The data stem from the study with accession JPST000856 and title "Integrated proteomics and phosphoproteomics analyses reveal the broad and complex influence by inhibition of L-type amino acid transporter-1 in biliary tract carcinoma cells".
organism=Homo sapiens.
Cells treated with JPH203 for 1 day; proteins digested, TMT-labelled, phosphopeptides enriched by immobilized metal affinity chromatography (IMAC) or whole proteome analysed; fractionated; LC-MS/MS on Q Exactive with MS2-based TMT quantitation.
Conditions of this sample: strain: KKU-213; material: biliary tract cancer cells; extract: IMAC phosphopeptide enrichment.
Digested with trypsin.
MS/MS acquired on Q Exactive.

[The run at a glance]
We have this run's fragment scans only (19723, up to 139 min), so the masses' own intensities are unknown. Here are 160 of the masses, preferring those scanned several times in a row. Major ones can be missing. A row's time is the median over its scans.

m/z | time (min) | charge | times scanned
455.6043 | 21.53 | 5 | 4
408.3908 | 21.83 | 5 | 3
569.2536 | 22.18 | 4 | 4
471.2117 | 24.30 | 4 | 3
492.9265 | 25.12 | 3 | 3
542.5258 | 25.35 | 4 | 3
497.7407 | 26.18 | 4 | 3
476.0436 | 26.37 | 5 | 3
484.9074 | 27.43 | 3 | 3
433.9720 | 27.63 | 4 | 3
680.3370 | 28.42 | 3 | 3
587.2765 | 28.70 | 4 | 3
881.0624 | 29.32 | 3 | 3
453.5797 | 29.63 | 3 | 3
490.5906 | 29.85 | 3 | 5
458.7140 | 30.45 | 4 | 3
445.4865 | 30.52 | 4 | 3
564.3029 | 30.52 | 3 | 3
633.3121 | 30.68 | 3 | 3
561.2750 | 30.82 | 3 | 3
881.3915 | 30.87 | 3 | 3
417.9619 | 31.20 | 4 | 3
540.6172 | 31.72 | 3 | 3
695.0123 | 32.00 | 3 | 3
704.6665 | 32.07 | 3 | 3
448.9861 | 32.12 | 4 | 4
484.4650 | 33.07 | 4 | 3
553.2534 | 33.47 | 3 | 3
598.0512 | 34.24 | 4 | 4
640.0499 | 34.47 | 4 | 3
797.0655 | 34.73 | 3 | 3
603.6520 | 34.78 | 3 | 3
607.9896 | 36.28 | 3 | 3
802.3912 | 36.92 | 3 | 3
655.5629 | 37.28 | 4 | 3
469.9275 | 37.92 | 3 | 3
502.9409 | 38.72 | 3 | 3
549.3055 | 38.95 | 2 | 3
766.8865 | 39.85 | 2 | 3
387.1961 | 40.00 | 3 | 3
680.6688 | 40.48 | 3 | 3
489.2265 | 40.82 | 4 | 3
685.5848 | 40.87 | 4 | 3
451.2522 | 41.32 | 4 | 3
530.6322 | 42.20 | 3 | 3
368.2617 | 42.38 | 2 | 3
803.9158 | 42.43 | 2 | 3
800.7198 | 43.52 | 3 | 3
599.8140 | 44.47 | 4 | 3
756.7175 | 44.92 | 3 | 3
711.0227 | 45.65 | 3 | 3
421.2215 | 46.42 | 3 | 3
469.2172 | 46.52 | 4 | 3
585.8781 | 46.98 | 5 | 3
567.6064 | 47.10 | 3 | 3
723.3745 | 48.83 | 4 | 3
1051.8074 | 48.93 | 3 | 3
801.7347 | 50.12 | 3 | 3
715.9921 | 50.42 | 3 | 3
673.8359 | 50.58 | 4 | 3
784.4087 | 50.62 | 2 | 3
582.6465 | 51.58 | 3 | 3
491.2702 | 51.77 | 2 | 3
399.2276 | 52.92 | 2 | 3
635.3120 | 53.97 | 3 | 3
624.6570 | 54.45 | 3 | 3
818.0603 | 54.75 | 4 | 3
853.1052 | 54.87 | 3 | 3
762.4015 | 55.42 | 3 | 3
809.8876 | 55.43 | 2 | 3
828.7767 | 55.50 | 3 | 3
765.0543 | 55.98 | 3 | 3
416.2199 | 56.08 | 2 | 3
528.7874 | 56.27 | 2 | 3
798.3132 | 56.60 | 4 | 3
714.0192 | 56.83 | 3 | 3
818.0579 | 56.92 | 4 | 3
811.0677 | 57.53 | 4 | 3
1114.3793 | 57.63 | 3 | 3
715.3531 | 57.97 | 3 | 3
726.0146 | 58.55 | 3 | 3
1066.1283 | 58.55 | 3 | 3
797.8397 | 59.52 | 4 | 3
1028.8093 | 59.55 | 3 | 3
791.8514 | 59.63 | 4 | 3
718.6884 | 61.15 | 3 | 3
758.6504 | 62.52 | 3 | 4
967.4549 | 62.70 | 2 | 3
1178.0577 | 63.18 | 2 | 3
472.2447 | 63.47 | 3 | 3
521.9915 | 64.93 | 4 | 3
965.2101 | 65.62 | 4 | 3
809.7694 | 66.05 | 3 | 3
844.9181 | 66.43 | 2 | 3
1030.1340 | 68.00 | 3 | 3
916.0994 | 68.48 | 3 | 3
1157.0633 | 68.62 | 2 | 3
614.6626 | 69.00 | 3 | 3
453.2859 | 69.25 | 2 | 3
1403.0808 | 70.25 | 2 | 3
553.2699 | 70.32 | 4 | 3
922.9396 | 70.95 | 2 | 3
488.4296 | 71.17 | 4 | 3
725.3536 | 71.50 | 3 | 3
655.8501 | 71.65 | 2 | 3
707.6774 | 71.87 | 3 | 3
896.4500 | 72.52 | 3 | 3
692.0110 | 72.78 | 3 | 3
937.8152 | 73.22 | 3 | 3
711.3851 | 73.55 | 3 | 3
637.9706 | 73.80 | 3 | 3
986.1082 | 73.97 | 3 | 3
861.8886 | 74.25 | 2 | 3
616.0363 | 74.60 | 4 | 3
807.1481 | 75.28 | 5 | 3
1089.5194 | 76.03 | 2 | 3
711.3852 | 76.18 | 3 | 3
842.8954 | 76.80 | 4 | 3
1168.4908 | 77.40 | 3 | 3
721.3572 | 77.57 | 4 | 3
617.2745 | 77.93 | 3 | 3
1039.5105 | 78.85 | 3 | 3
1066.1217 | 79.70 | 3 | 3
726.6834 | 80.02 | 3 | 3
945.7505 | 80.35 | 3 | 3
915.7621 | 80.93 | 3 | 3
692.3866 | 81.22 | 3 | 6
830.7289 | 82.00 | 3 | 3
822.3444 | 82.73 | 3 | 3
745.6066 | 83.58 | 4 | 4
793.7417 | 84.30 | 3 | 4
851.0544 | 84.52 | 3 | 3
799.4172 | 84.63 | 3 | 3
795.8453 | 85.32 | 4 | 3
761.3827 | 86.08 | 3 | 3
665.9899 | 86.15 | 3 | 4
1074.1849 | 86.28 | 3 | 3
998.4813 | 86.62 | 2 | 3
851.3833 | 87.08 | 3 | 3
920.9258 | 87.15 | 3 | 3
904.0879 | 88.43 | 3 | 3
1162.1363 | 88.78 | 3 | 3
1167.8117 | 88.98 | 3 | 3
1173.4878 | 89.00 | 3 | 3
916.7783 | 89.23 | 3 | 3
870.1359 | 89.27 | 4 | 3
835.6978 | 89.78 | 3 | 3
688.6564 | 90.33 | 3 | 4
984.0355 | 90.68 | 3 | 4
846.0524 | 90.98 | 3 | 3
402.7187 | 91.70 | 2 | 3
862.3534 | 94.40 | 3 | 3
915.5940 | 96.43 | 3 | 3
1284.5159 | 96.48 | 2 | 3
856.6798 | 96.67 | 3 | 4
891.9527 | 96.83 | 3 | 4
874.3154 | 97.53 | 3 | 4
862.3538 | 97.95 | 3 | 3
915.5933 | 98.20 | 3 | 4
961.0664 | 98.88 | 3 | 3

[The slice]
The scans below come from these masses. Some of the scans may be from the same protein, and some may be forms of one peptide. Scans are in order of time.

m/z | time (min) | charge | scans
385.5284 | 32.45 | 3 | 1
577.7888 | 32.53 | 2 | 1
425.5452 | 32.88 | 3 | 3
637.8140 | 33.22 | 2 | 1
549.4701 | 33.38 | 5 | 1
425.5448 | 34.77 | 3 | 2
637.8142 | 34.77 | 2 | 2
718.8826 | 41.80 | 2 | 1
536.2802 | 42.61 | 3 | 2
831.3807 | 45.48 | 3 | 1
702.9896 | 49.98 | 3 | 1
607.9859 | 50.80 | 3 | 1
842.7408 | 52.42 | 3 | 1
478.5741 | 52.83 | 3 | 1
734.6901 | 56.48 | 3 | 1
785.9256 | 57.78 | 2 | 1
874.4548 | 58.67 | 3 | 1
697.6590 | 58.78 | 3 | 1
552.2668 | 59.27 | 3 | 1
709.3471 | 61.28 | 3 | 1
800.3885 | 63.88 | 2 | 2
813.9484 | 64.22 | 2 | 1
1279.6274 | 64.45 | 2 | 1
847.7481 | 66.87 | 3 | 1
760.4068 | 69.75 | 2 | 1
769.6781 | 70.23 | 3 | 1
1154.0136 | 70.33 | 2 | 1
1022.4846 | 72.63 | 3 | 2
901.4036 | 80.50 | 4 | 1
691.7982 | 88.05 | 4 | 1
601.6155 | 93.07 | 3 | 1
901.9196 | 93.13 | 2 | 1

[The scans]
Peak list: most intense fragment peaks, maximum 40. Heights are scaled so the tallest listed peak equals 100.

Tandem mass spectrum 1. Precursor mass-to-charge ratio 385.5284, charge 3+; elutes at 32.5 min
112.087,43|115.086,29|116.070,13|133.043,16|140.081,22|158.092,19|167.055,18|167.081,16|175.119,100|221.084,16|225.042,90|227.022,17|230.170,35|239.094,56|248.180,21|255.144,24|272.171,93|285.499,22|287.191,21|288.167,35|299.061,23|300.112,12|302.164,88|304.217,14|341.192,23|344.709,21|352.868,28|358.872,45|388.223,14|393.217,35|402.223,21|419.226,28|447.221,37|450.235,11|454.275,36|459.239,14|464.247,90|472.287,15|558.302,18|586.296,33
Plausible peptides:
#1 [TMT6plex]-GC[Carbamidomethyl]RLS[Phospho]PR (confidence 99%)
Protein: CTP synthase 1 (CTPS1, P17812)
What each peak is: 175.119 y1+ | 272.171 y2+ | 287.191 b1+ | 447.221 b2+ | 302.164 b3++ | 158.092 y1-NH3+ | 255.144 y2-NH3+ | 341.192 y3-H3PO4+ | 454.275 y4-H3PO4+ | 586.296 b3-NH3+ | 393.217 b5-H3PO4++ | 419.226 a2+ | 352.868 p-H3PO4+++ | 112.087 imm R-NH3 | 133.043 imm C(cam) | 230.170 whole tag

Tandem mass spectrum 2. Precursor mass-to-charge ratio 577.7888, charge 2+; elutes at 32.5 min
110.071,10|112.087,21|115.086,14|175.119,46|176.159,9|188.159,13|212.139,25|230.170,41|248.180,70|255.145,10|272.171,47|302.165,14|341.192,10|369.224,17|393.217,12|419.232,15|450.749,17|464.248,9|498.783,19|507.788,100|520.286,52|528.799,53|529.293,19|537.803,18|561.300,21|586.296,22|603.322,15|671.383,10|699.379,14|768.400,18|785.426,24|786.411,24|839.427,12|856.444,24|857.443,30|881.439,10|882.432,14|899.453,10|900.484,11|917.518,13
Plausible peptides:
#1 [TMT6plex]-GC[Carbamidomethyl]RLS[Phospho]PR (confidence 99%)
Protein: CTP synthase 1 (CTPS1, P17812)
What each peak is: 175.119 y1+ | 272.171 y2+ | 603.322 b3+ | 255.145 y2-NH3+ | 341.192 y3-H3PO4+ | 586.296 b3-NH3+ | 699.379 b4-NH3+ | 785.426 b5-H3PO4+ | 393.217 b5-H3PO4++ | 419.232 a2+ | 528.799 p-H3PO4++ | 112.087 imm R-NH3 | 230.170 whole tag

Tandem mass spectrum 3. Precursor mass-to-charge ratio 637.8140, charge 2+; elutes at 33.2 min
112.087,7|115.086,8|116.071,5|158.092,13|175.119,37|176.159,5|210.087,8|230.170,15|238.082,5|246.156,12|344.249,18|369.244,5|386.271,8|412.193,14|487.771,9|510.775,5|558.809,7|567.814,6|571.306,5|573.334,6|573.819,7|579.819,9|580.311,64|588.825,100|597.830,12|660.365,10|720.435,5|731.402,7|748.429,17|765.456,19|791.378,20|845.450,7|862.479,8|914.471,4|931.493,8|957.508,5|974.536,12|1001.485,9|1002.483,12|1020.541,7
Plausible peptides:
#1 [TMT6plex]-RGFSANS[Phospho]AR (confidence 99%)
Protein: Keratin, type II cytoskeletal 6A (KRT6A, P02538) (or a close relative), a common contaminant
What each peak is: 175.119 y1+ | 246.156 y2+ | 386.271 b1+ | 748.429 b5+ | 862.479 b6+ | 158.092 y1-NH3+ | 791.378 y8-H3PO4+ | 573.334 b3-NH3+ | 660.365 b4-NH3+ | 731.402 b5-NH3+ | 845.450 b6-NH3+ | 931.493 b7-H3PO4+ | 720.435 a5+ | 588.825 p-H3PO4++ | 112.087 imm R-NH3 | 230.170 whole tag

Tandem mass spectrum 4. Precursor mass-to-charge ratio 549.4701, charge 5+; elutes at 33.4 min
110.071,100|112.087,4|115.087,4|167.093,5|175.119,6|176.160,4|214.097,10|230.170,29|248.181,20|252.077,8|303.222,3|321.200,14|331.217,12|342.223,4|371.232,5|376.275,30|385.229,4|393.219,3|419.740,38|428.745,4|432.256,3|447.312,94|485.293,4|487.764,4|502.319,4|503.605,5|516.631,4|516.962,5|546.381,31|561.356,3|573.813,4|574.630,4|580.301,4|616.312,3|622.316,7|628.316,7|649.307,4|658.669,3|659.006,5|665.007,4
Plausible peptides:
#1 [TMT6plex]-TPGRQS[Phospho]PGPGHRS[Phospho]PDSGHVAK[TMT6plex] (confidence 80%)
#2 [TMT6plex]-TPGRQS[Phospho]PGPGHRSPDS[Phospho]GHVAK[TMT6plex] (confidence 15%)
The doubt is over which residue is modified.
Protein: Axin-1 (AXIN1, O15169)
What each peak is for the leading candidate: 376.275 y1+ | 447.312 y2+ | 546.381 y3+ | 342.223 y4++ | 331.217 b1+ | 485.293 b3+ | 321.200 b4++ | 385.229 b5++ | 419.740 b6-H3PO4++ | 573.813 b10-H3PO4++ | 303.222 a1+ | 110.071 imm H | 112.087 imm R-NH3 | 230.170 whole tag

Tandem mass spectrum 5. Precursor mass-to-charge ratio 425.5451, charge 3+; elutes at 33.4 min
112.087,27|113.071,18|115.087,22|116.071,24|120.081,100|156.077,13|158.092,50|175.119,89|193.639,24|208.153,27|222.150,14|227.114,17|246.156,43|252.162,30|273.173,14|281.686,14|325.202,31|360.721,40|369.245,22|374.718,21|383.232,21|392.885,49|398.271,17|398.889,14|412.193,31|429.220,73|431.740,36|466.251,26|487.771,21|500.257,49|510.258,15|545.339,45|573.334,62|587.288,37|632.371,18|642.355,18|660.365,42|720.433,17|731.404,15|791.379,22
Plausible peptides:
#1 [TMT6plex]-RGFSANS[Phospho]AR (confidence 99%)
Protein: Keratin, type II cytoskeletal 6A (KRT6A, P02538) (or a close relative), a common contaminant
What each peak is: 175.119 y1+ | 246.156 y2+ | 193.639 b1++ | 222.150 b2++ | 374.718 b5++ | 431.740 b6++ | 158.092 y1-NH3+ | 429.220 y4-H3PO4+ | 500.257 y5-H3PO4+ | 587.288 y6-H3PO4+ | 791.379 y8-H3PO4+ | 573.334 b3-NH3+ | 660.365 b4-NH3+ | 731.404 b5-NH3+ | 466.251 b7-H3PO4++ | 392.885 p-H3PO4+++ | 112.087 imm R-NH3 | 120.081 imm F

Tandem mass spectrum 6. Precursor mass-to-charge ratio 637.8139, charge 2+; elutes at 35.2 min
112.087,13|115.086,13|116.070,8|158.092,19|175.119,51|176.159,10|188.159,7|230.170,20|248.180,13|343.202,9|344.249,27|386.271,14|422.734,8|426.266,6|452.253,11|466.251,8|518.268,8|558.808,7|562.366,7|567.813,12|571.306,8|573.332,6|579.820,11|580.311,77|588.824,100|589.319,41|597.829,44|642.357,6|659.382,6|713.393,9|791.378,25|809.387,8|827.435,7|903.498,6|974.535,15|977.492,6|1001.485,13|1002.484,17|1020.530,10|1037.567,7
Plausible peptides:
#1 [TMT6plex]-RGFS[Phospho]ANSAR (confidence 99%)
Protein: Keratin, type II cytoskeletal 6A (KRT6A, P02538) (or a close relative), a common contaminant
What each peak is: 175.119 y1+ | 518.268 y5+ | 386.271 b1+ | 158.092 y1-NH3+ | 791.378 y8-H3PO4+ | 426.266 b2-NH3+ | 573.332 b3-NH3+ | 659.382 b4-H3PO4+ | 422.734 b6-H3PO4++ | 466.251 b7-H3PO4++ | 562.366 a3+ | 588.824 p-H3PO4++ | 112.087 imm R-NH3 | 230.170 whole tag

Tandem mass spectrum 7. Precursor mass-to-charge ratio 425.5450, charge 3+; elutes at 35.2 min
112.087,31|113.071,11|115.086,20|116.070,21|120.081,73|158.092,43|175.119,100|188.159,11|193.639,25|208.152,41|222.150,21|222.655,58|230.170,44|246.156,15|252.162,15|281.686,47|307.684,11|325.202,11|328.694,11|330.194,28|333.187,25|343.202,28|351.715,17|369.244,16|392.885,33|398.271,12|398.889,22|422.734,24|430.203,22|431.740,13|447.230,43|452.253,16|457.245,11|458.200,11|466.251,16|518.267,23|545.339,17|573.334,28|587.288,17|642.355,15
The same precursor as scan 5, but 2 min later. A modification may sit on another residue here, which would move the fragments between the two sites. Shared peaks include scan 5's b1++, b2++, y1+ and y2+.
Plausible peptides:
#1 [TMT6plex]-RGFS[Phospho]ANSAR (confidence 99%)
Protein: Keratin, type II cytoskeletal 6A (KRT6A, P02538) (or a close relative), a common contaminant
What each peak is: 175.119 y1+ | 246.156 y2+ | 333.187 y3+ | 447.230 y4+ | 518.267 y5+ | 193.639 b1++ | 222.150 b2++ | 158.092 y1-NH3+ | 430.203 y4-NH3+ | 587.288 y6-H3PO4+ | 573.334 b3-NH3+ | 330.194 b4-H3PO4++ | 422.734 b6-H3PO4++ | 466.251 b7-H3PO4++ | 392.885 p-H3PO4+++ | 112.087 imm R-NH3 | 120.081 imm F | 230.170 whole tag

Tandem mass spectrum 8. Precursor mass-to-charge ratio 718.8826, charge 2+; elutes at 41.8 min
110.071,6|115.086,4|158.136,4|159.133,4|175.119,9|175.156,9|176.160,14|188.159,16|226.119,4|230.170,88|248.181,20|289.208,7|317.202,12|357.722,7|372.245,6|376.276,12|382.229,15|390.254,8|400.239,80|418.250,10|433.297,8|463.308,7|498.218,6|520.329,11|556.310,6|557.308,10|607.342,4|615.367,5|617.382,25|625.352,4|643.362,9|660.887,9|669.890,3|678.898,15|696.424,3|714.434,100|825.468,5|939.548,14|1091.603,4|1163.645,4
Plausible peptides:
#1 [TMT6plex]-ST[Phospho]PQPPSGK[TMT6plex] (confidence 99%)
Protein: General transcription factor IIF subunit 1 (GTF2F1, P35269)
What each peak is: 376.276 y1+ | 433.297 y2+ | 520.329 y3+ | 617.382 y4+ | 714.434 y5+ | 357.722 y5++ | 939.548 y7+ | 317.202 b1+ | 498.218 b2+ | 696.424 y5-H2O+ | 825.468 y6-NH3+ | 400.239 b2-H3PO4+ | 625.352 b4-H3PO4+ | 289.208 a1+ | 669.890 p-H3PO4++ | 226.119 PQ internal | 230.170 whole tag

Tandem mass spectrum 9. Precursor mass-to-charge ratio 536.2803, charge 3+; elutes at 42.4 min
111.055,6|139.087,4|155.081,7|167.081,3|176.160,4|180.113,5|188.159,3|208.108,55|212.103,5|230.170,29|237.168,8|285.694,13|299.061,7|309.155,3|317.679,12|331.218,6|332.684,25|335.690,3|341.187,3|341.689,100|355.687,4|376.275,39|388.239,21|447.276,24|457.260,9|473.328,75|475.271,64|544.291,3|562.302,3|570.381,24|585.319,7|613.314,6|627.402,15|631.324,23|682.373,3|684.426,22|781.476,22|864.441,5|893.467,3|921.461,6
Plausible peptides:
#1 [TMT6plex]-TGSSS[Phospho]PPGGPPK[TMT6plex] (confidence 98%)
Protein: Paxillin (PXN, P49023)
What each peak is: 376.275 y1+ | 473.328 y2+ | 237.168 y2++ | 570.381 y3+ | 285.694 y3++ | 627.402 y4+ | 684.426 y5+ | 781.476 y6+ | 331.218 b1+ | 388.239 b2+ | 475.271 b3+ | 562.302 b4+ | 457.260 b3-H2O+ | 544.291 b4-H2O+ | 631.324 b5-H3PO4+ | 447.276 a3+ | 155.081 PG internal | 212.103 PGG internal | 309.155 PPGG internal | 230.170 whole tag

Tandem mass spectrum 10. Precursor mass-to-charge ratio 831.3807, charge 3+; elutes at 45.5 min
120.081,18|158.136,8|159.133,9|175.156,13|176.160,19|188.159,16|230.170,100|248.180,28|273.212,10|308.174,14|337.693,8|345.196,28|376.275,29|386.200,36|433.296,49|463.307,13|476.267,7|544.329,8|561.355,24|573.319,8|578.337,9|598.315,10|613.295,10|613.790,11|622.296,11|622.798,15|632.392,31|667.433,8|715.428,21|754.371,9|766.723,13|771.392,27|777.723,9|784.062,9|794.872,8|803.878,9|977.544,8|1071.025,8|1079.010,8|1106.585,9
Plausible peptides:
#1 [TMT6plex]-DGGRSS[Phospho]PGGQDEGGFM[Oxidation]AQGK[TMT6plex] (confidence 80%)
#2 [TMT6plex]-DGGRS[Phospho]SPGGQDEGGFM[Oxidation]AQGK[TMT6plex] (confidence 10%)
The doubt is over which residue is modified.
Protein: Paxillin (PXN, P49023)
What each peak is for the leading candidate: 376.275 y1+ | 433.296 y2+ | 561.355 y3+ | 632.392 y4+ | 345.196 b1+ | 308.174 b4++ | 544.329 y3-NH3+ | 715.428 y5-CH4SO+ | 803.878 y14-NH3++ | 598.315 b4-NH3+ | 771.392 b6-H3PO4+ | 386.200 b6-H3PO4++ | 613.295 b11-H3PO4++ | 120.081 imm F | 230.170 whole tag

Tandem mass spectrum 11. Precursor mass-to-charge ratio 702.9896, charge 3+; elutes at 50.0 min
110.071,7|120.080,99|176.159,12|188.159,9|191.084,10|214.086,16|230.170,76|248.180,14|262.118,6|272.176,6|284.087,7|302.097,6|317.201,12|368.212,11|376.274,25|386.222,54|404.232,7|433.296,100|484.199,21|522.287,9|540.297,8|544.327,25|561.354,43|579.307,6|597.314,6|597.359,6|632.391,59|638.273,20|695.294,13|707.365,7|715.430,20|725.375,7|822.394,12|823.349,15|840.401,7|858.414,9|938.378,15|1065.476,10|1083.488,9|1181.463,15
Plausible peptides:
#1 [TMT6plex]-SS[Phospho]PGGQDEGGFM[Oxidation]AQGK[TMT6plex] (confidence 98%)
Protein: Paxillin (PXN, P49023)
What each peak is: 376.274 y1+ | 433.296 y2+ | 561.354 y3+ | 632.391 y4+ | 317.201 b1+ | 484.199 b2+ | 638.273 b4+ | 695.294 b5+ | 823.349 b6+ | 938.378 b7+ | 1181.463 b10+ | 544.327 y3-NH3+ | 715.430 y5-CH4SO+ | 386.222 b2-H3PO4+ | 540.297 b4-H3PO4+ | 597.314 b5-H3PO4+ | 725.375 b6-H3PO4+ | 840.401 b7-H3PO4+ | 1083.488 b10-H3PO4+ | 262.118 GGF internal | 284.087 DEG-H2O internal | 302.097 DEG internal | 120.080 imm F | 230.170 whole tag

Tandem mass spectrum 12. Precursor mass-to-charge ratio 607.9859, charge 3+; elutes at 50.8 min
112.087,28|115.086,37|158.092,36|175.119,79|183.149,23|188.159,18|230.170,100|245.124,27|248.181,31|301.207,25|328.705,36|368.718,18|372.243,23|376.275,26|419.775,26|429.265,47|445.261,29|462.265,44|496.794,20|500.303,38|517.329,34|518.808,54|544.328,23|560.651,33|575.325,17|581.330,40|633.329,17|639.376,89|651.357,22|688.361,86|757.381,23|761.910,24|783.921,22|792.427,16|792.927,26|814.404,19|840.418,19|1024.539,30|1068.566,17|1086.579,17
Plausible peptides:
#1 [TMT6plex]-AAGARPLTS[Phospho]PESLSR (confidence 98%)
Protein: Large proline-rich protein BAG6 (BAG6, P46379)
What each peak is: 175.119 y1+ | 462.265 y4+ | 688.361 y6+ | 301.207 b1+ | 372.243 b2+ | 429.265 b3+ | 500.303 b4+ | 328.705 b5++ | 158.092 y1-NH3+ | 245.124 y2-NH3+ | 757.381 y7-H3PO4+ | 1068.566 y10-H3PO4+ | 639.376 b5-NH3+ | 368.718 b6-NH3++ | 518.808 b9-H3PO4++ | 575.325 p-H3PO4+++ | 112.087 imm R-NH3 | 230.170 whole tag

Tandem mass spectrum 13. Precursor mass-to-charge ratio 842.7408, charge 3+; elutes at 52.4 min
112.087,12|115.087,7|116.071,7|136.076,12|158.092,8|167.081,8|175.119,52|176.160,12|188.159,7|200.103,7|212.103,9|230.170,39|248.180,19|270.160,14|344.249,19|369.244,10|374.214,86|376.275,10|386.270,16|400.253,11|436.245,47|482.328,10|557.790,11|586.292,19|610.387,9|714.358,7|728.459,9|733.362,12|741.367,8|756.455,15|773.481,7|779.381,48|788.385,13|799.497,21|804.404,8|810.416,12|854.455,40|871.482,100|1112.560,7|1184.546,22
Plausible peptides:
#1 [TMT6plex]-RLQEDPNYS[Phospho]PQRFPN[Deamidated]AQR (confidence 85%)
Protein: Large proline-rich protein BAG6 (BAG6, P46379)
What each peak is: 175.119 y1+ | 374.214 y3+ | 586.292 y5+ | 733.362 y6+ | 557.790 y9++ | 386.270 b1+ | 756.455 b4+ | 871.482 b5+ | 436.245 b5++ | 158.092 y1-NH3+ | 779.381 y13-H3PO4++ | 482.328 b2-NH3+ | 610.387 b3-NH3+ | 854.455 b5-NH3+ | 728.459 a4+ | 200.103 AQ internal | 212.103 PN internal | 741.367 PQRFPN[Deamidated] internal | 112.087 imm R-NH3 | 136.076 imm Y | 230.170 whole tag

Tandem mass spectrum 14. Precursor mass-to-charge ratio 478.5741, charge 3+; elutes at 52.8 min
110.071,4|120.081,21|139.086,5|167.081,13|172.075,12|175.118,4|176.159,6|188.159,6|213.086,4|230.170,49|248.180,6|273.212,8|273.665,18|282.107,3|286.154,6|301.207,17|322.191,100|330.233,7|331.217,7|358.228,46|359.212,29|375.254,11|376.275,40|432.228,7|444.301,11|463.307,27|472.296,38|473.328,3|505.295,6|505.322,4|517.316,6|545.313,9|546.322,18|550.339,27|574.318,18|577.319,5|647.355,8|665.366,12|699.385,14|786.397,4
Plausible peptides:
#1 [TMT6plex]-AGFS[Phospho]PDSSK[TMT6plex] (confidence 99%)
Protein: Mediator of RNA polymerase II transcription subunit 26 (MED26, O95402)
What each peak is: 376.275 y1+ | 463.307 y2+ | 550.339 y3+ | 665.366 y4+ | 301.207 b1+ | 358.228 b2+ | 505.295 b3+ | 647.355 y4-H2O+ | 574.318 b4-H3PO4+ | 786.397 b6-H3PO4+ | 273.212 a1+ | 330.233 a2+ | 120.081 imm F | 230.170 whole tag

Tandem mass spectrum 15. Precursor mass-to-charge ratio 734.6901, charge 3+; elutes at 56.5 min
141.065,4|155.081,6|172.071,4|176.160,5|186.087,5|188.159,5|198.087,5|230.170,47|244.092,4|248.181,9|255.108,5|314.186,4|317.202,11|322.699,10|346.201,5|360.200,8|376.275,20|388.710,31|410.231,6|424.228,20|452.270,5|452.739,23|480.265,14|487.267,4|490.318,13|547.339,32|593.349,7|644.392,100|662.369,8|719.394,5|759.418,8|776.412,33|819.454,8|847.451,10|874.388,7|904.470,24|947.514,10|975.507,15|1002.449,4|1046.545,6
Plausible peptides:
#1 [TMT6plex]-SYLS[Phospho]GGAGAAGGGGADPGNK[TMT6plex] (confidence 99%)
Protein: Transcriptional repressor protein YY1 (YY1, P25490)
What each peak is: 376.275 y1+ | 490.318 y2+ | 547.339 y3+ | 644.392 y4+ | 322.699 y4++ | 759.418 y5+ | 317.202 b1+ | 480.265 b2+ | 593.349 b3+ | 874.388 b6+ | 1002.449 b8+ | 314.186 y4-NH3++ | 662.369 b4-H3PO4+ | 719.394 b5-H3PO4+ | 776.412 b6-H3PO4+ | 847.451 b7-H3PO4+ | 904.470 b8-H3PO4+ | 975.507 b9-H3PO4+ | 1046.545 b10-H3PO4+ | 452.270 a2+ | 155.081 PG internal | 172.071 GN internal | 186.087 GGA internal | 244.092 GAD internal | 230.170 whole tag

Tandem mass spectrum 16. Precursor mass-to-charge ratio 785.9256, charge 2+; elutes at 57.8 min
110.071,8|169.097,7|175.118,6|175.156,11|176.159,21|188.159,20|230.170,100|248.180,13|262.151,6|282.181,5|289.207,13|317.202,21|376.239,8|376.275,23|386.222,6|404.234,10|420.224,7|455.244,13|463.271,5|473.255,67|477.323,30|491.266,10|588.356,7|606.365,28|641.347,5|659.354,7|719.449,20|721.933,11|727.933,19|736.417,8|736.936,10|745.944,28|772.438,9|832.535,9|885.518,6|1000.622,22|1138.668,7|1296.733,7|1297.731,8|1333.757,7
Plausible peptides:
#1 [TMT6plex]-SSS[Phospho]PALIETK[TMT6plex] (confidence 98%)
Protein: Adenylate cyclase type 3 (ADCY3, O60266)
What each peak is: 376.275 y1+ | 477.323 y2+ | 606.365 y3+ | 719.449 y4+ | 832.535 y5+ | 1000.622 y7+ | 317.202 b1+ | 404.234 b2+ | 588.356 y3-H2O+ | 386.222 b2-H2O+ | 473.255 b3-H3PO4+ | 641.347 b5-H3PO4+ | 289.207 a1+ | 376.239 a2+ | 736.936 p-H3PO4++ | 169.097 PA internal | 282.181 PAL internal | 230.170 whole tag

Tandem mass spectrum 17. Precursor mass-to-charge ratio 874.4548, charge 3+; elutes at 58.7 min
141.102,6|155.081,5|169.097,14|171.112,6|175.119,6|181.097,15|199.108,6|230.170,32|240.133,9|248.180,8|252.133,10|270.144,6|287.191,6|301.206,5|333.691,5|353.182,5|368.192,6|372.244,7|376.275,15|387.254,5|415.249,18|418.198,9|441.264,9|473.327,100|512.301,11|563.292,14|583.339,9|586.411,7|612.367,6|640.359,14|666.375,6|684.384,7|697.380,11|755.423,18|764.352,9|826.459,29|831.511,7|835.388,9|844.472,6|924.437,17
Plausible peptides:
#1 [TMT6plex]-AAS[Phospho]AATAAPTATPAAQESGTIPK[TMT6plex] (confidence 99%)
Protein: Alkyldihydroxyacetonephosphate synthase, peroxisomal (AGPS, O00116)
What each peak is: 376.275 y1+ | 473.327 y2+ | 586.411 y3+ | 831.511 y6+ | 301.206 b1+ | 372.244 b2+ | 924.437 b8+ | 441.264 b3-H3PO4+ | 512.301 b4-H3PO4+ | 583.339 b5-H3PO4+ | 684.384 b6-H3PO4+ | 764.352 b6-H2O+ | 755.423 b7-H3PO4+ | 835.388 b7-H2O+ | 826.459 b8-H3PO4+ | 141.102 AP-CO internal | 169.097 AP internal | 171.112 PT-CO internal | 181.097 PT-H2O internal | 199.108 PT internal | 240.133 AAP internal | 252.133 APT-H2O internal | 270.144 APT internal | 368.192 PAAQ internal | 230.170 whole tag

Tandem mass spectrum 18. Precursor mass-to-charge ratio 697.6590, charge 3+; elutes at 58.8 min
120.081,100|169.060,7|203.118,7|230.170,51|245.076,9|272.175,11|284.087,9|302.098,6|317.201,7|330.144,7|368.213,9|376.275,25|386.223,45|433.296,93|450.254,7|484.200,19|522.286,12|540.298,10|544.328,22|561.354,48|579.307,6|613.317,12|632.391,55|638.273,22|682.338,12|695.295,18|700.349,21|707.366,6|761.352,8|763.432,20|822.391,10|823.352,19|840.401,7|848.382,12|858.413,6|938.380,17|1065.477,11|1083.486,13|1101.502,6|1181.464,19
Against scan 11, the neutral mass is about 15.99 Da lighter. Shared peaks include scan 11's b5+, b6+, b7+, b10+, y1+, y2+, y3+ and y4+.
Plausible peptides:
#1 [TMT6plex]-SS[Phospho]PGGQDEGGFMAQGK[TMT6plex] (confidence 98%)
Protein: Paxillin (PXN, P49023)
What each peak is: 376.275 y1+ | 433.296 y2+ | 561.354 y3+ | 632.391 y4+ | 763.432 y5+ | 317.201 b1+ | 484.200 b2+ | 638.273 b4+ | 695.295 b5+ | 823.352 b6+ | 938.380 b7+ | 1181.464 b10+ | 544.328 y3-NH3+ | 386.223 b2-H3PO4+ | 540.298 b4-H3PO4+ | 840.401 b7-H3PO4+ | 1083.486 b10-H3PO4+ | 245.076 DE internal | 284.087 DEG-H2O internal | 302.098 DEG internal | 120.081 imm F | 230.170 whole tag

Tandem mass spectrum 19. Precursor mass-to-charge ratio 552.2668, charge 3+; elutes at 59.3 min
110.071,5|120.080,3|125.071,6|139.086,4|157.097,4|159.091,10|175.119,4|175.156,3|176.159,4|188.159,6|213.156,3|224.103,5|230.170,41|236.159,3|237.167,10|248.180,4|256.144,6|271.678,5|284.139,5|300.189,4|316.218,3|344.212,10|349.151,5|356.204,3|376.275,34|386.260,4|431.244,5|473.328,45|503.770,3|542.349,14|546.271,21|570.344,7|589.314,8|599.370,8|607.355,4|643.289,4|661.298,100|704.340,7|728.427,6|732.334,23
Plausible peptides:
#1 [TMT6plex]-NSDDAPWS[Phospho]PK[TMT6plex] (confidence 99%)
Protein: Histone lysine demethylase PHF8 (PHF8, Q9UPP1)
What each peak is: 376.275 y1+ | 473.328 y2+ | 237.167 y2++ | 344.212 b1+ | 431.244 b2+ | 546.271 b3+ | 661.298 b4+ | 732.334 b5+ | 542.349 y3-H3PO4+ | 271.678 y3-H3PO4++ | 728.427 y4-H3PO4+ | 643.289 b4-H2O+ | 316.218 a1+ | 704.340 a5+ | 256.144 PW-CO internal | 284.139 PW internal | 159.091 imm W | 230.170 whole tag

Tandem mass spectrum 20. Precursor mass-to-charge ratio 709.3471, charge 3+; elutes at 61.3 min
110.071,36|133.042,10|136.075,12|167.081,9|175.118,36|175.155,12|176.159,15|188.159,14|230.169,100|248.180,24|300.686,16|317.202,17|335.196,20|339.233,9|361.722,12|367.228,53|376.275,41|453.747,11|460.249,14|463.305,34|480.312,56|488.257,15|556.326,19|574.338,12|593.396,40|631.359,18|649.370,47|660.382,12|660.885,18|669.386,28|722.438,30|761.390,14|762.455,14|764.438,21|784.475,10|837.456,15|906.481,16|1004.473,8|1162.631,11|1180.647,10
Plausible peptides:
#1 [TMT6plex]-HILEDS[Phospho]C[Carbamidomethyl]AELGESK[TMT6plex] (confidence 99%)
Protein: Splicing regulator SDE2 (SDE2, Q6IQ49)
What each peak is: 376.275 y1+ | 463.305 y2+ | 649.370 y4+ | 762.455 y5+ | 367.228 b1+ | 480.312 b2+ | 593.396 b3+ | 722.438 b4+ | 361.722 b4++ | 837.456 b5+ | 574.338 y3-H2O+ | 631.359 y4-H2O+ | 906.481 b6-H3PO4+ | 453.747 b6-H3PO4++ | 339.233 a1+ | 110.071 imm H | 133.042 imm C(cam) | 230.169 whole tag

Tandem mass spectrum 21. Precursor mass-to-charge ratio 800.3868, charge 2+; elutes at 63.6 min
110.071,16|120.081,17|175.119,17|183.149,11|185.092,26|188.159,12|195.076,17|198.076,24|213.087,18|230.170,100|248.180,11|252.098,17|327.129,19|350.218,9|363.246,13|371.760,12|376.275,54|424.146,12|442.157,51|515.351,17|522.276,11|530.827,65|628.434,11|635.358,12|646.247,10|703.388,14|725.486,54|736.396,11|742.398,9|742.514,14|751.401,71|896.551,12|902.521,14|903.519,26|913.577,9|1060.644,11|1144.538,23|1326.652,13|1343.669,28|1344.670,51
Plausible peptides:
#1 [Acetyl]-S[Phospho]TGGDFGNPLRK[TMT6plex] (confidence 70%)
#2 [Acetyl]-ST[Phospho]GGDFGNPLRK[TMT6plex] (confidence 25%)
The doubt is over which residue is modified.
Protein: Ras-related protein Rab-6A (RAB6A, P20340)
What each peak is for the leading candidate: 376.275 y1+ | 742.514 y4+ | 913.577 y6+ | 1060.644 y7+ | 530.827 y7++ | 515.351 y2-NH3+ | 628.434 y3-NH3+ | 725.486 y4-NH3+ | 896.551 y6-NH3+ | 213.087 b2-H3PO4+ | 327.129 b4-H3PO4+ | 442.157 b5-H3PO4+ | 646.247 b7-H3PO4+ | 751.401 p-H3PO4++ | 120.081 imm F | 230.170 whole tag

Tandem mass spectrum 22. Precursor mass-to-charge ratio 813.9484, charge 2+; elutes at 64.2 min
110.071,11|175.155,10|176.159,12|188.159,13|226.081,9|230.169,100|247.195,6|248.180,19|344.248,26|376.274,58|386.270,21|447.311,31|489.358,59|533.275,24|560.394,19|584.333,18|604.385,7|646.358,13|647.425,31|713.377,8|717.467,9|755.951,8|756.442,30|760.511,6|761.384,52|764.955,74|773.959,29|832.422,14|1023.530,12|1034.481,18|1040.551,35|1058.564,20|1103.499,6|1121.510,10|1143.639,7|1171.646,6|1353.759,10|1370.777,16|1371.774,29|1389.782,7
Plausible peptides:
#1 [TMT6plex]-RES[Phospho]EVLDLK[TMT6plex] (confidence 99%)
Protein: Pericentrin (PCNT, O95613)
What each peak is: 376.274 y1+ | 489.358 y2+ | 604.385 y3+ | 717.467 y4+ | 386.270 b1+ | 1143.639 y8-H3PO4+ | 584.333 b3-H3PO4+ | 713.377 b4-H3PO4+ | 1040.551 b7-H3PO4+ | 1121.510 b7-NH3+ | 764.955 p-H3PO4++ | 230.169 whole tag

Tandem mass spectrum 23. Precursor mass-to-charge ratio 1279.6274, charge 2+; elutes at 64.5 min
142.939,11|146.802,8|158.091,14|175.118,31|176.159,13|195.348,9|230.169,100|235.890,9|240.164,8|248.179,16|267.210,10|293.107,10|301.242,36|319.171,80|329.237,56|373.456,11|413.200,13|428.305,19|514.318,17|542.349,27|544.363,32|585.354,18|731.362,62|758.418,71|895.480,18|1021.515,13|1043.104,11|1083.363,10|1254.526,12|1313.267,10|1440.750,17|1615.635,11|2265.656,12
Plausible peptides:
#1 [TMT6plex]-VVNTDHGS[Phospho]PEQLQIPVTDSGR (confidence 90%)
Protein: Splicing regulator SDE2 (SDE2, Q6IQ49)
What each peak is: 175.118 y1+ | 319.171 y3+ | 731.362 y7+ | 329.237 b1+ | 428.305 b2+ | 542.349 b3+ | 758.418 b5+ | 895.480 b6+ | 158.091 y1-NH3+ | 1021.515 b8-H3PO4+ | 301.242 a1+ | 413.200 PVTD internal | 230.169 whole tag

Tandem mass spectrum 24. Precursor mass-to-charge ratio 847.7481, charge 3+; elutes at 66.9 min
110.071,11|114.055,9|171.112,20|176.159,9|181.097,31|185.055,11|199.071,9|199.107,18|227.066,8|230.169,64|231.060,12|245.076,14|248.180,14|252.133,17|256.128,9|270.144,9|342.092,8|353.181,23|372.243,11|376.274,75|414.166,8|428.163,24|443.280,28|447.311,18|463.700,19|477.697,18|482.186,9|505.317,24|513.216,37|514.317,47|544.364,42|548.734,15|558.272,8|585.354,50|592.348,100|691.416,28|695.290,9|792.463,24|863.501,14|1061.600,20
Plausible peptides:
#1 [Acetyl]-AEPPS[Phospho]PVHC[Carbamidomethyl]VAAAAPTATVSEK[TMT6plex] (confidence 90%)
Protein: Lysine-specific demethylase RSBN1L (RSBN1L, Q6PCB5)
What each peak is: 376.274 y1+ | 505.317 y2+ | 592.348 y3+ | 691.416 y4+ | 792.463 y5+ | 863.501 y6+ | 1061.600 y8+ | 114.055 b1+ | 252.133 APT-H2O internal | 270.144 APT internal | 695.290 PPS[Phospho]PVH internal | 110.071 imm H | 230.169 whole tag

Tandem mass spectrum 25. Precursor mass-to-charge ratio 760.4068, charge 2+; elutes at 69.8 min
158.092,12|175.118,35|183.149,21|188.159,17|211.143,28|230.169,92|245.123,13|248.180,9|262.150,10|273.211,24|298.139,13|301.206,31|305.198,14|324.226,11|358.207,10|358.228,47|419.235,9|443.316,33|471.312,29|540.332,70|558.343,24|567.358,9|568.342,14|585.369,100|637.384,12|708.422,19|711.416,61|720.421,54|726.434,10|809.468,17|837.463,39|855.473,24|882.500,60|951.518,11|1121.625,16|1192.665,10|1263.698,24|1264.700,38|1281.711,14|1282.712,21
Plausible peptides:
#1 [TMT6plex]-AGLS[Phospho]PAEPLLSR (confidence 99%)
Protein: Mediator of RNA polymerase II transcription subunit 26 (MED26, O95402)
What each peak is: 175.118 y1+ | 262.150 y2+ | 585.369 y5+ | 882.500 y8+ | 301.206 b1+ | 358.228 b2+ | 471.312 b3+ | 158.092 y1-NH3+ | 245.123 y2-NH3+ | 358.207 y3-NH3+ | 567.358 y5-H2O+ | 568.342 y5-NH3+ | 951.518 y9-H3PO4+ | 1121.625 y11-H3PO4+ | 540.332 b4-H3PO4+ | 637.384 b5-H3PO4+ | 708.422 b6-H3PO4+ | 837.463 b7-H3PO4+ | 273.211 a1+ | 443.316 a3+ | 711.416 p-H3PO4++ | 183.149 PL-CO internal | 211.143 PL internal | 298.139 PAE internal | 324.226 PLL internal | 230.169 whole tag

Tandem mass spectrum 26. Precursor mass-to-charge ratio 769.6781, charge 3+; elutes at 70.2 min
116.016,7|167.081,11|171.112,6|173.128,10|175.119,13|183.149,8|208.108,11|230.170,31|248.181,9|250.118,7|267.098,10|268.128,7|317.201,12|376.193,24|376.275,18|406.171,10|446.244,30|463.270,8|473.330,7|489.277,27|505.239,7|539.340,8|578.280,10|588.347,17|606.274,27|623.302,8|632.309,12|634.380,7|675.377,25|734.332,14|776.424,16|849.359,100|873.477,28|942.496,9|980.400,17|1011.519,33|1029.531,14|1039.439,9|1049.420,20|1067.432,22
Plausible peptides:
#1 [TMT6plex]-SEC[Carbamidomethyl]QDMSLSS[Phospho]PTSVLGGSR (confidence 95%)
Protein: Pericentrin (PCNT, O95613)
What each peak is: 175.119 y1+ | 376.193 y4+ | 489.277 y5+ | 588.347 y6+ | 675.377 y7+ | 776.424 y8+ | 873.477 y9+ | 317.201 b1+ | 446.244 b2+ | 606.274 b3+ | 734.332 b4+ | 849.359 b5+ | 980.400 b6+ | 1067.432 b7+ | 942.496 y10-H3PO4+ | 1029.531 y11-H3PO4+ | 1049.420 b7-H2O+ | 578.280 a3+ | 1039.439 a7+ | 171.112 LG internal | 230.170 whole tag

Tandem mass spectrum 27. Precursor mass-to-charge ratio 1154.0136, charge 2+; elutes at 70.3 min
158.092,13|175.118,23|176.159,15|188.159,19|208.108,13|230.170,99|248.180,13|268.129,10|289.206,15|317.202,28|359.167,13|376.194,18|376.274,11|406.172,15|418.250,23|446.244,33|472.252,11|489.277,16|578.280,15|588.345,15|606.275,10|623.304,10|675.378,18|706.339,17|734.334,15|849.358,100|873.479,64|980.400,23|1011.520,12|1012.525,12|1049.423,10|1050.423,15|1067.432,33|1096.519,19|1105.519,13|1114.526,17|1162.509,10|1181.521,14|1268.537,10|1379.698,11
The same neutral mass as scan 26, at another charge and at about the same time. Recurring here: scan 26's b6+, b7+, y1+, y4+, y5+, y6+, y7+ and y9+.
Plausible peptides:
#1 [TMT6plex]-SEC[Carbamidomethyl]QDMSLSS[Phospho]PTSVLGGSR (confidence 85%)
#2 [TMT6plex]-SEC[Carbamidomethyl]QDMSLS[Phospho]SPTSVLGGSR (confidence 10%)
The doubt is over which residue is modified.
Protein: Pericentrin (PCNT, O95613)
What each peak is for the leading candidate: 175.118 y1+ | 376.194 y4+ | 489.277 y5+ | 588.345 y6+ | 675.378 y7+ | 873.479 y9+ | 317.202 b1+ | 446.244 b2+ | 606.275 b3+ | 734.334 b4+ | 849.358 b5+ | 980.400 b6+ | 1067.432 b7+ | 158.092 y1-NH3+ | 359.167 y4-NH3+ | 472.252 y5-NH3+ | 1049.423 b7-H2O+ | 1162.509 b8-H2O+ | 289.206 a1+ | 418.250 a2+ | 578.280 a3+ | 706.339 a4+ | 230.170 whole tag

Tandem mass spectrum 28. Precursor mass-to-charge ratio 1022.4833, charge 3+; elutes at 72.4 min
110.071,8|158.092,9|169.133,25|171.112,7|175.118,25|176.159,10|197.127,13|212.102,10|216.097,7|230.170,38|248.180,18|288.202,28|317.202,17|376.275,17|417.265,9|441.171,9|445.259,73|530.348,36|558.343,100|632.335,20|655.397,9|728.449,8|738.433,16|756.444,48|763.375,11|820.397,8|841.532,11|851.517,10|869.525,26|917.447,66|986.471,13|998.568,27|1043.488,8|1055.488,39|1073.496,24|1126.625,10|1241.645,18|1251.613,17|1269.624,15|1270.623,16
Plausible peptides:
#1 [TMT6plex]-SQLPTLEQDGGTQNPVSS[Phospho]PGMSQELR (confidence 95%)
Protein: Transcriptional coactivator YAP1 (YAP1, P46937)
What each peak is: 175.118 y1+ | 288.202 y2+ | 632.335 y5+ | 763.375 y6+ | 820.397 y7+ | 917.447 y8+ | 317.202 b1+ | 445.259 b2+ | 558.343 b3+ | 655.397 b4+ | 756.444 b5+ | 869.525 b6+ | 998.568 b7+ | 1126.625 b8+ | 1241.645 b9+ | 158.092 y1-NH3+ | 986.471 y9-H3PO4+ | 1073.496 y10-H3PO4+ | 1269.624 y12-H3PO4+ | 738.433 b5-H2O+ | 851.517 b6-H2O+ | 417.265 a2+ | 530.348 a3+ | 728.449 a5+ | 841.532 a6+ | 169.133 PV-CO internal | 197.127 PV internal | 212.102 NP internal | 216.097 SQ internal | 230.170 whole tag | 1270.623 y12-H3PO4+ M+1

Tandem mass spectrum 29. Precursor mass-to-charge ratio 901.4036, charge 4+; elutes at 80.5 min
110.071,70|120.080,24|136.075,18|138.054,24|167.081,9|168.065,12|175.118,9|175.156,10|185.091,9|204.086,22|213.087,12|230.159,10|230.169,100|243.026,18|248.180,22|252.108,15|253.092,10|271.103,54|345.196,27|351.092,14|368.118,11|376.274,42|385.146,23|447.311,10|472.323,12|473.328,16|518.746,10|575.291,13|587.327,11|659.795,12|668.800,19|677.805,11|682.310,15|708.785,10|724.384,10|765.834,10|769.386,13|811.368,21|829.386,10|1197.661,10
Plausible peptides:
#1 [TMT6plex]-DTYSDRSGSSS[Phospho]PDS[Phospho]EITELK[TMT6plex]FPSINHD (confidence 15%)
#2 [TMT6plex]-DTYSDRS[Phospho]GSSSPDS[Phospho]EITELK[TMT6plex]FPSINHD (confidence 15%)
#3 [TMT6plex]-DTYSDRSGSSS[Phospho]PDSEIT[Phospho]ELK[TMT6plex]FPSINHD (confidence 10%)
#4 [TMT6plex]-DTYSDRS[Phospho]GSSSPDSEIT[Phospho]ELK[TMT6plex]FPSINHD (confidence 10%)
The doubt is over which residue is modified.
Protein: CTP synthase 1 (CTPS1, P17812), if the peptide is right
What each peak is for the leading candidate: 271.103 y2+ | 385.146 y3+ | 682.310 y6+ | 829.386 y7+ | 345.196 b1+ | 811.368 b5+ | 253.092 y2-H2O+ | 368.118 y3-NH3+ | 518.746 b7-H2O++ | 677.805 b11-H3PO4++ | 110.071 imm H | 120.080 imm F | 136.075 imm Y | 230.169 whole tag

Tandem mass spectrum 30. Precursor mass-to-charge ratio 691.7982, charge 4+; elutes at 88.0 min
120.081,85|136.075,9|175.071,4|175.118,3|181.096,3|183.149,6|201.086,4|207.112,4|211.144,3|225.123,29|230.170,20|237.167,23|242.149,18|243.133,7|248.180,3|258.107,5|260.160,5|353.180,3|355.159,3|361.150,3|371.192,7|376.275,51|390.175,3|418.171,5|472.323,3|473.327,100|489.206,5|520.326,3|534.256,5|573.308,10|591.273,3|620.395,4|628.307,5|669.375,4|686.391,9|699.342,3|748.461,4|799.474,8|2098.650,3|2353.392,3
Plausible peptides: no peptide assigned

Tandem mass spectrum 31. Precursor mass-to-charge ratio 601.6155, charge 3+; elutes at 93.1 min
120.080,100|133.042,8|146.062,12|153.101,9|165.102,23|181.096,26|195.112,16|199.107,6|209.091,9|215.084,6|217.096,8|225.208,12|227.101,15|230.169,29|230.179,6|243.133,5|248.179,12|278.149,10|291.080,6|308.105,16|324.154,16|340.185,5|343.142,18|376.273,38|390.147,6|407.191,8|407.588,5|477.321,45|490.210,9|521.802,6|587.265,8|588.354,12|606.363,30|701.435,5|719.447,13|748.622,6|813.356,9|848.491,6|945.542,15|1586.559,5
Plausible peptides:
#1 [Acetyl]-MFC[Carbamidomethyl]VT[Phospho]PPELETK[TMT6plex] (confidence 99%)
Protein: Phosphoribosyl pyrophosphate synthase-associated protein 2 (PRPSAP2, O60256)
What each peak is: 376.273 y1+ | 477.321 y2+ | 606.363 y3+ | 719.447 y4+ | 848.491 y5+ | 945.542 y6+ | 521.802 y7++ | 588.354 y3-H2O+ | 701.435 y4-H2O+ | 146.062 a1+ | 195.112 PP internal | 199.107 PE-CO internal | 209.091 PE-H2O internal | 227.101 PE internal | 243.133 EL internal | 308.105 FC[Carbamidomethyl] internal | 324.154 PPE internal | 340.185 PEL internal | 120.080 imm F | 133.042 imm C(cam) | 230.169 whole tag

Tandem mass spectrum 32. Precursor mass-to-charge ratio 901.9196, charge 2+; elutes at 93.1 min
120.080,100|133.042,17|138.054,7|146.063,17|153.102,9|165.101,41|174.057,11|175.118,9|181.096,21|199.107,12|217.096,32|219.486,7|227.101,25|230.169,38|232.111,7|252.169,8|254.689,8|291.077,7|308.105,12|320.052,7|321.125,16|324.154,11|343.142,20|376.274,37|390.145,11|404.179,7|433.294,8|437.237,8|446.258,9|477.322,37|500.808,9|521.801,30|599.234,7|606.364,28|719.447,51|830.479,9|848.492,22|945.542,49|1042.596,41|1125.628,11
The same neutral mass as scan 31, at another charge and at about the same time. The peaks in common include scan 31's y1+, y2+, y3+, y4+, y5+, y6+ and y7++.
Plausible peptides:
#1 [Acetyl]-MFC[Carbamidomethyl]VT[Phospho]PPELETK[TMT6plex] (confidence 99%)
Protein: Phosphoribosyl pyrophosphate synthase-associated protein 2 (PRPSAP2, O60256)
What each peak is: 376.274 y1+ | 477.322 y2+ | 606.364 y3+ | 719.447 y4+ | 848.492 y5+ | 945.542 y6+ | 1042.596 y7+ | 521.801 y7++ | 174.057 b1+ | 321.125 b2+ | 830.479 y5-H2O+ | 1125.628 y8-H3PO4+ | 146.063 a1+ | 199.107 PE-CO internal | 227.101 PE internal | 308.105 FC[Carbamidomethyl] internal | 324.154 PPE internal | 437.237 PPEL internal | 120.080 imm F | 133.042 imm C(cam) | 230.169 whole tag

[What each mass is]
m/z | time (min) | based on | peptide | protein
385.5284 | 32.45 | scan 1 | [TMT6plex]-GC[Carbamidomethyl]RLS[Phospho]PR | CTPS1
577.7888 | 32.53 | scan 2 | [TMT6plex]-GC[Carbamidomethyl]RLS[Phospho]PR | CTPS1
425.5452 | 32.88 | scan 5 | [TMT6plex]-RGFSANS[Phospho]AR | KRT6A (or a close relative), a contaminant
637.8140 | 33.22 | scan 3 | [TMT6plex]-RGFSANS[Phospho]AR | KRT6A (or a close relative), a contaminant
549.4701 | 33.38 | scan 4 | [TMT6plex]-TPGRQS[Phospho]PGPGHRS[Phospho]PDSGHVAK[TMT6plex] (site uncertain) | AXIN1
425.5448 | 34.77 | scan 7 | [TMT6plex]-RGFS[Phospho]ANSAR | KRT6A (or a close relative), a contaminant
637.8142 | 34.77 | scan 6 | [TMT6plex]-RGFS[Phospho]ANSAR | KRT6A (or a close relative), a contaminant
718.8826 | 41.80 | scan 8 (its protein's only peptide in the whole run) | [TMT6plex]-ST[Phospho]PQPPSGK[TMT6plex] | GTF2F1 (rests on one peptide)
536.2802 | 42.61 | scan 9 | [TMT6plex]-TGSSS[Phospho]PPGGPPK[TMT6plex] | PXN
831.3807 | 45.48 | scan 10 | [TMT6plex]-DGGRSS[Phospho]PGGQDEGGFM[Oxidation]AQGK[TMT6plex] (site uncertain) | PXN
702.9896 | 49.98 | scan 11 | [TMT6plex]-SS[Phospho]PGGQDEGGFM[Oxidation]AQGK[TMT6plex] | PXN
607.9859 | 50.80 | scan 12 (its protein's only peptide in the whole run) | [TMT6plex]-AAGARPLTS[Phospho]PESLSR | BAG6 (rests on one peptide)
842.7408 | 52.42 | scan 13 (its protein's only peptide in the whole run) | [TMT6plex]-RLQEDPNYS[Phospho]PQRFPN[Deamidated]AQR | BAG6 (rests on one peptide)
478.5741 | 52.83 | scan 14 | [TMT6plex]-AGFS[Phospho]PDSSK[TMT6plex] | MED26
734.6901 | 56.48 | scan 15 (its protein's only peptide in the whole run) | [TMT6plex]-SYLS[Phospho]GGAGAAGGGGADPGNK[TMT6plex] | YY1 (rests on one peptide)
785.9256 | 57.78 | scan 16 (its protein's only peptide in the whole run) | [TMT6plex]-SSS[Phospho]PALIETK[TMT6plex] | ADCY3 (rests on one peptide)
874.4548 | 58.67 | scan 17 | [TMT6plex]-AAS[Phospho]AATAAPTATPAAQESGTIPK[TMT6plex] | AGPS
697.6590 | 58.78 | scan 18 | [TMT6plex]-SS[Phospho]PGGQDEGGFMAQGK[TMT6plex] | PXN
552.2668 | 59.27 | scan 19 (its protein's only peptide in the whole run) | [TMT6plex]-NSDDAPWS[Phospho]PK[TMT6plex] | PHF8 (rests on one peptide)
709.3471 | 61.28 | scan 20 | [TMT6plex]-HILEDS[Phospho]C[Carbamidomethyl]AELGESK[TMT6plex] | SDE2
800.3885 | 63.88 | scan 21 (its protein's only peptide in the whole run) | [Acetyl]-S[Phospho]TGGDFGNPLRK[TMT6plex] (site uncertain) | RAB6A (rests on one peptide)
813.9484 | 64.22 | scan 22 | [TMT6plex]-RES[Phospho]EVLDLK[TMT6plex] | PCNT
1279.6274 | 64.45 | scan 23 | [TMT6plex]-VVNTDHGS[Phospho]PEQLQIPVTDSGR | SDE2
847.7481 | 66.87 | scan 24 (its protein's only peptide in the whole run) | [Acetyl]-AEPPS[Phospho]PVHC[Carbamidomethyl]VAAAAPTATVSEK[TMT6plex] | RSBN1L (rests on one peptide)
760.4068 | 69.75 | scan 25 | [TMT6plex]-AGLS[Phospho]PAEPLLSR | MED26
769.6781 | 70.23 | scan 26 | [TMT6plex]-SEC[Carbamidomethyl]QDMSLSS[Phospho]PTSVLGGSR | PCNT
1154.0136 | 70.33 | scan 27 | [TMT6plex]-SEC[Carbamidomethyl]QDMSLSS[Phospho]PTSVLGGSR (site uncertain) | PCNT
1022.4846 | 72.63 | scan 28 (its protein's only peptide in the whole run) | [TMT6plex]-SQLPTLEQDGGTQNPVSS[Phospho]PGMSQELR | YAP1 (rests on one peptide)
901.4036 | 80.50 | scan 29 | [TMT6plex]-DTYSDRSGSSS[Phospho]PDS[Phospho]EITELK[TMT6plex]FPSINHD (only a guess) | CTPS1, if the peptide is right
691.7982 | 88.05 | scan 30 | unknown | -
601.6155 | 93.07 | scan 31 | [Acetyl]-MFC[Carbamidomethyl]VT[Phospho]PPELETK[TMT6plex] | PRPSAP2
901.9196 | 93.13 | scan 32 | [Acetyl]-MFC[Carbamidomethyl]VT[Phospho]PPELETK[TMT6plex] | PRPSAP2

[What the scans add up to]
- Scans 9, 10, 11 and 18: 3 peptides of Paxillin (PXN, P49023). These scans cover residues 298-329 of its 591 residues.
- Scans 12 and 13: 2 peptides of Large proline-rich protein BAG6 (BAG6, P46379). These scans cover residues 1073-1087 and 1109-1126 of its 1132 residues.
- Scans 14 and 25: 2 peptides of Mediator of RNA polymerase II transcription subunit 26 (MED26, O95402). These scans cover residues 358-378 of its 600 residues.
- Scans 20 and 23: 2 peptides of Splicing regulator SDE2 (SDE2, Q6IQ49). These scans cover residues 271-305 of its 451 residues.
- Scans 22, 26 and 27: 2 peptides of Pericentrin (PCNT, O95613). These scans cover residues 1651-1659 and 2183-2201 of its 3336 residues.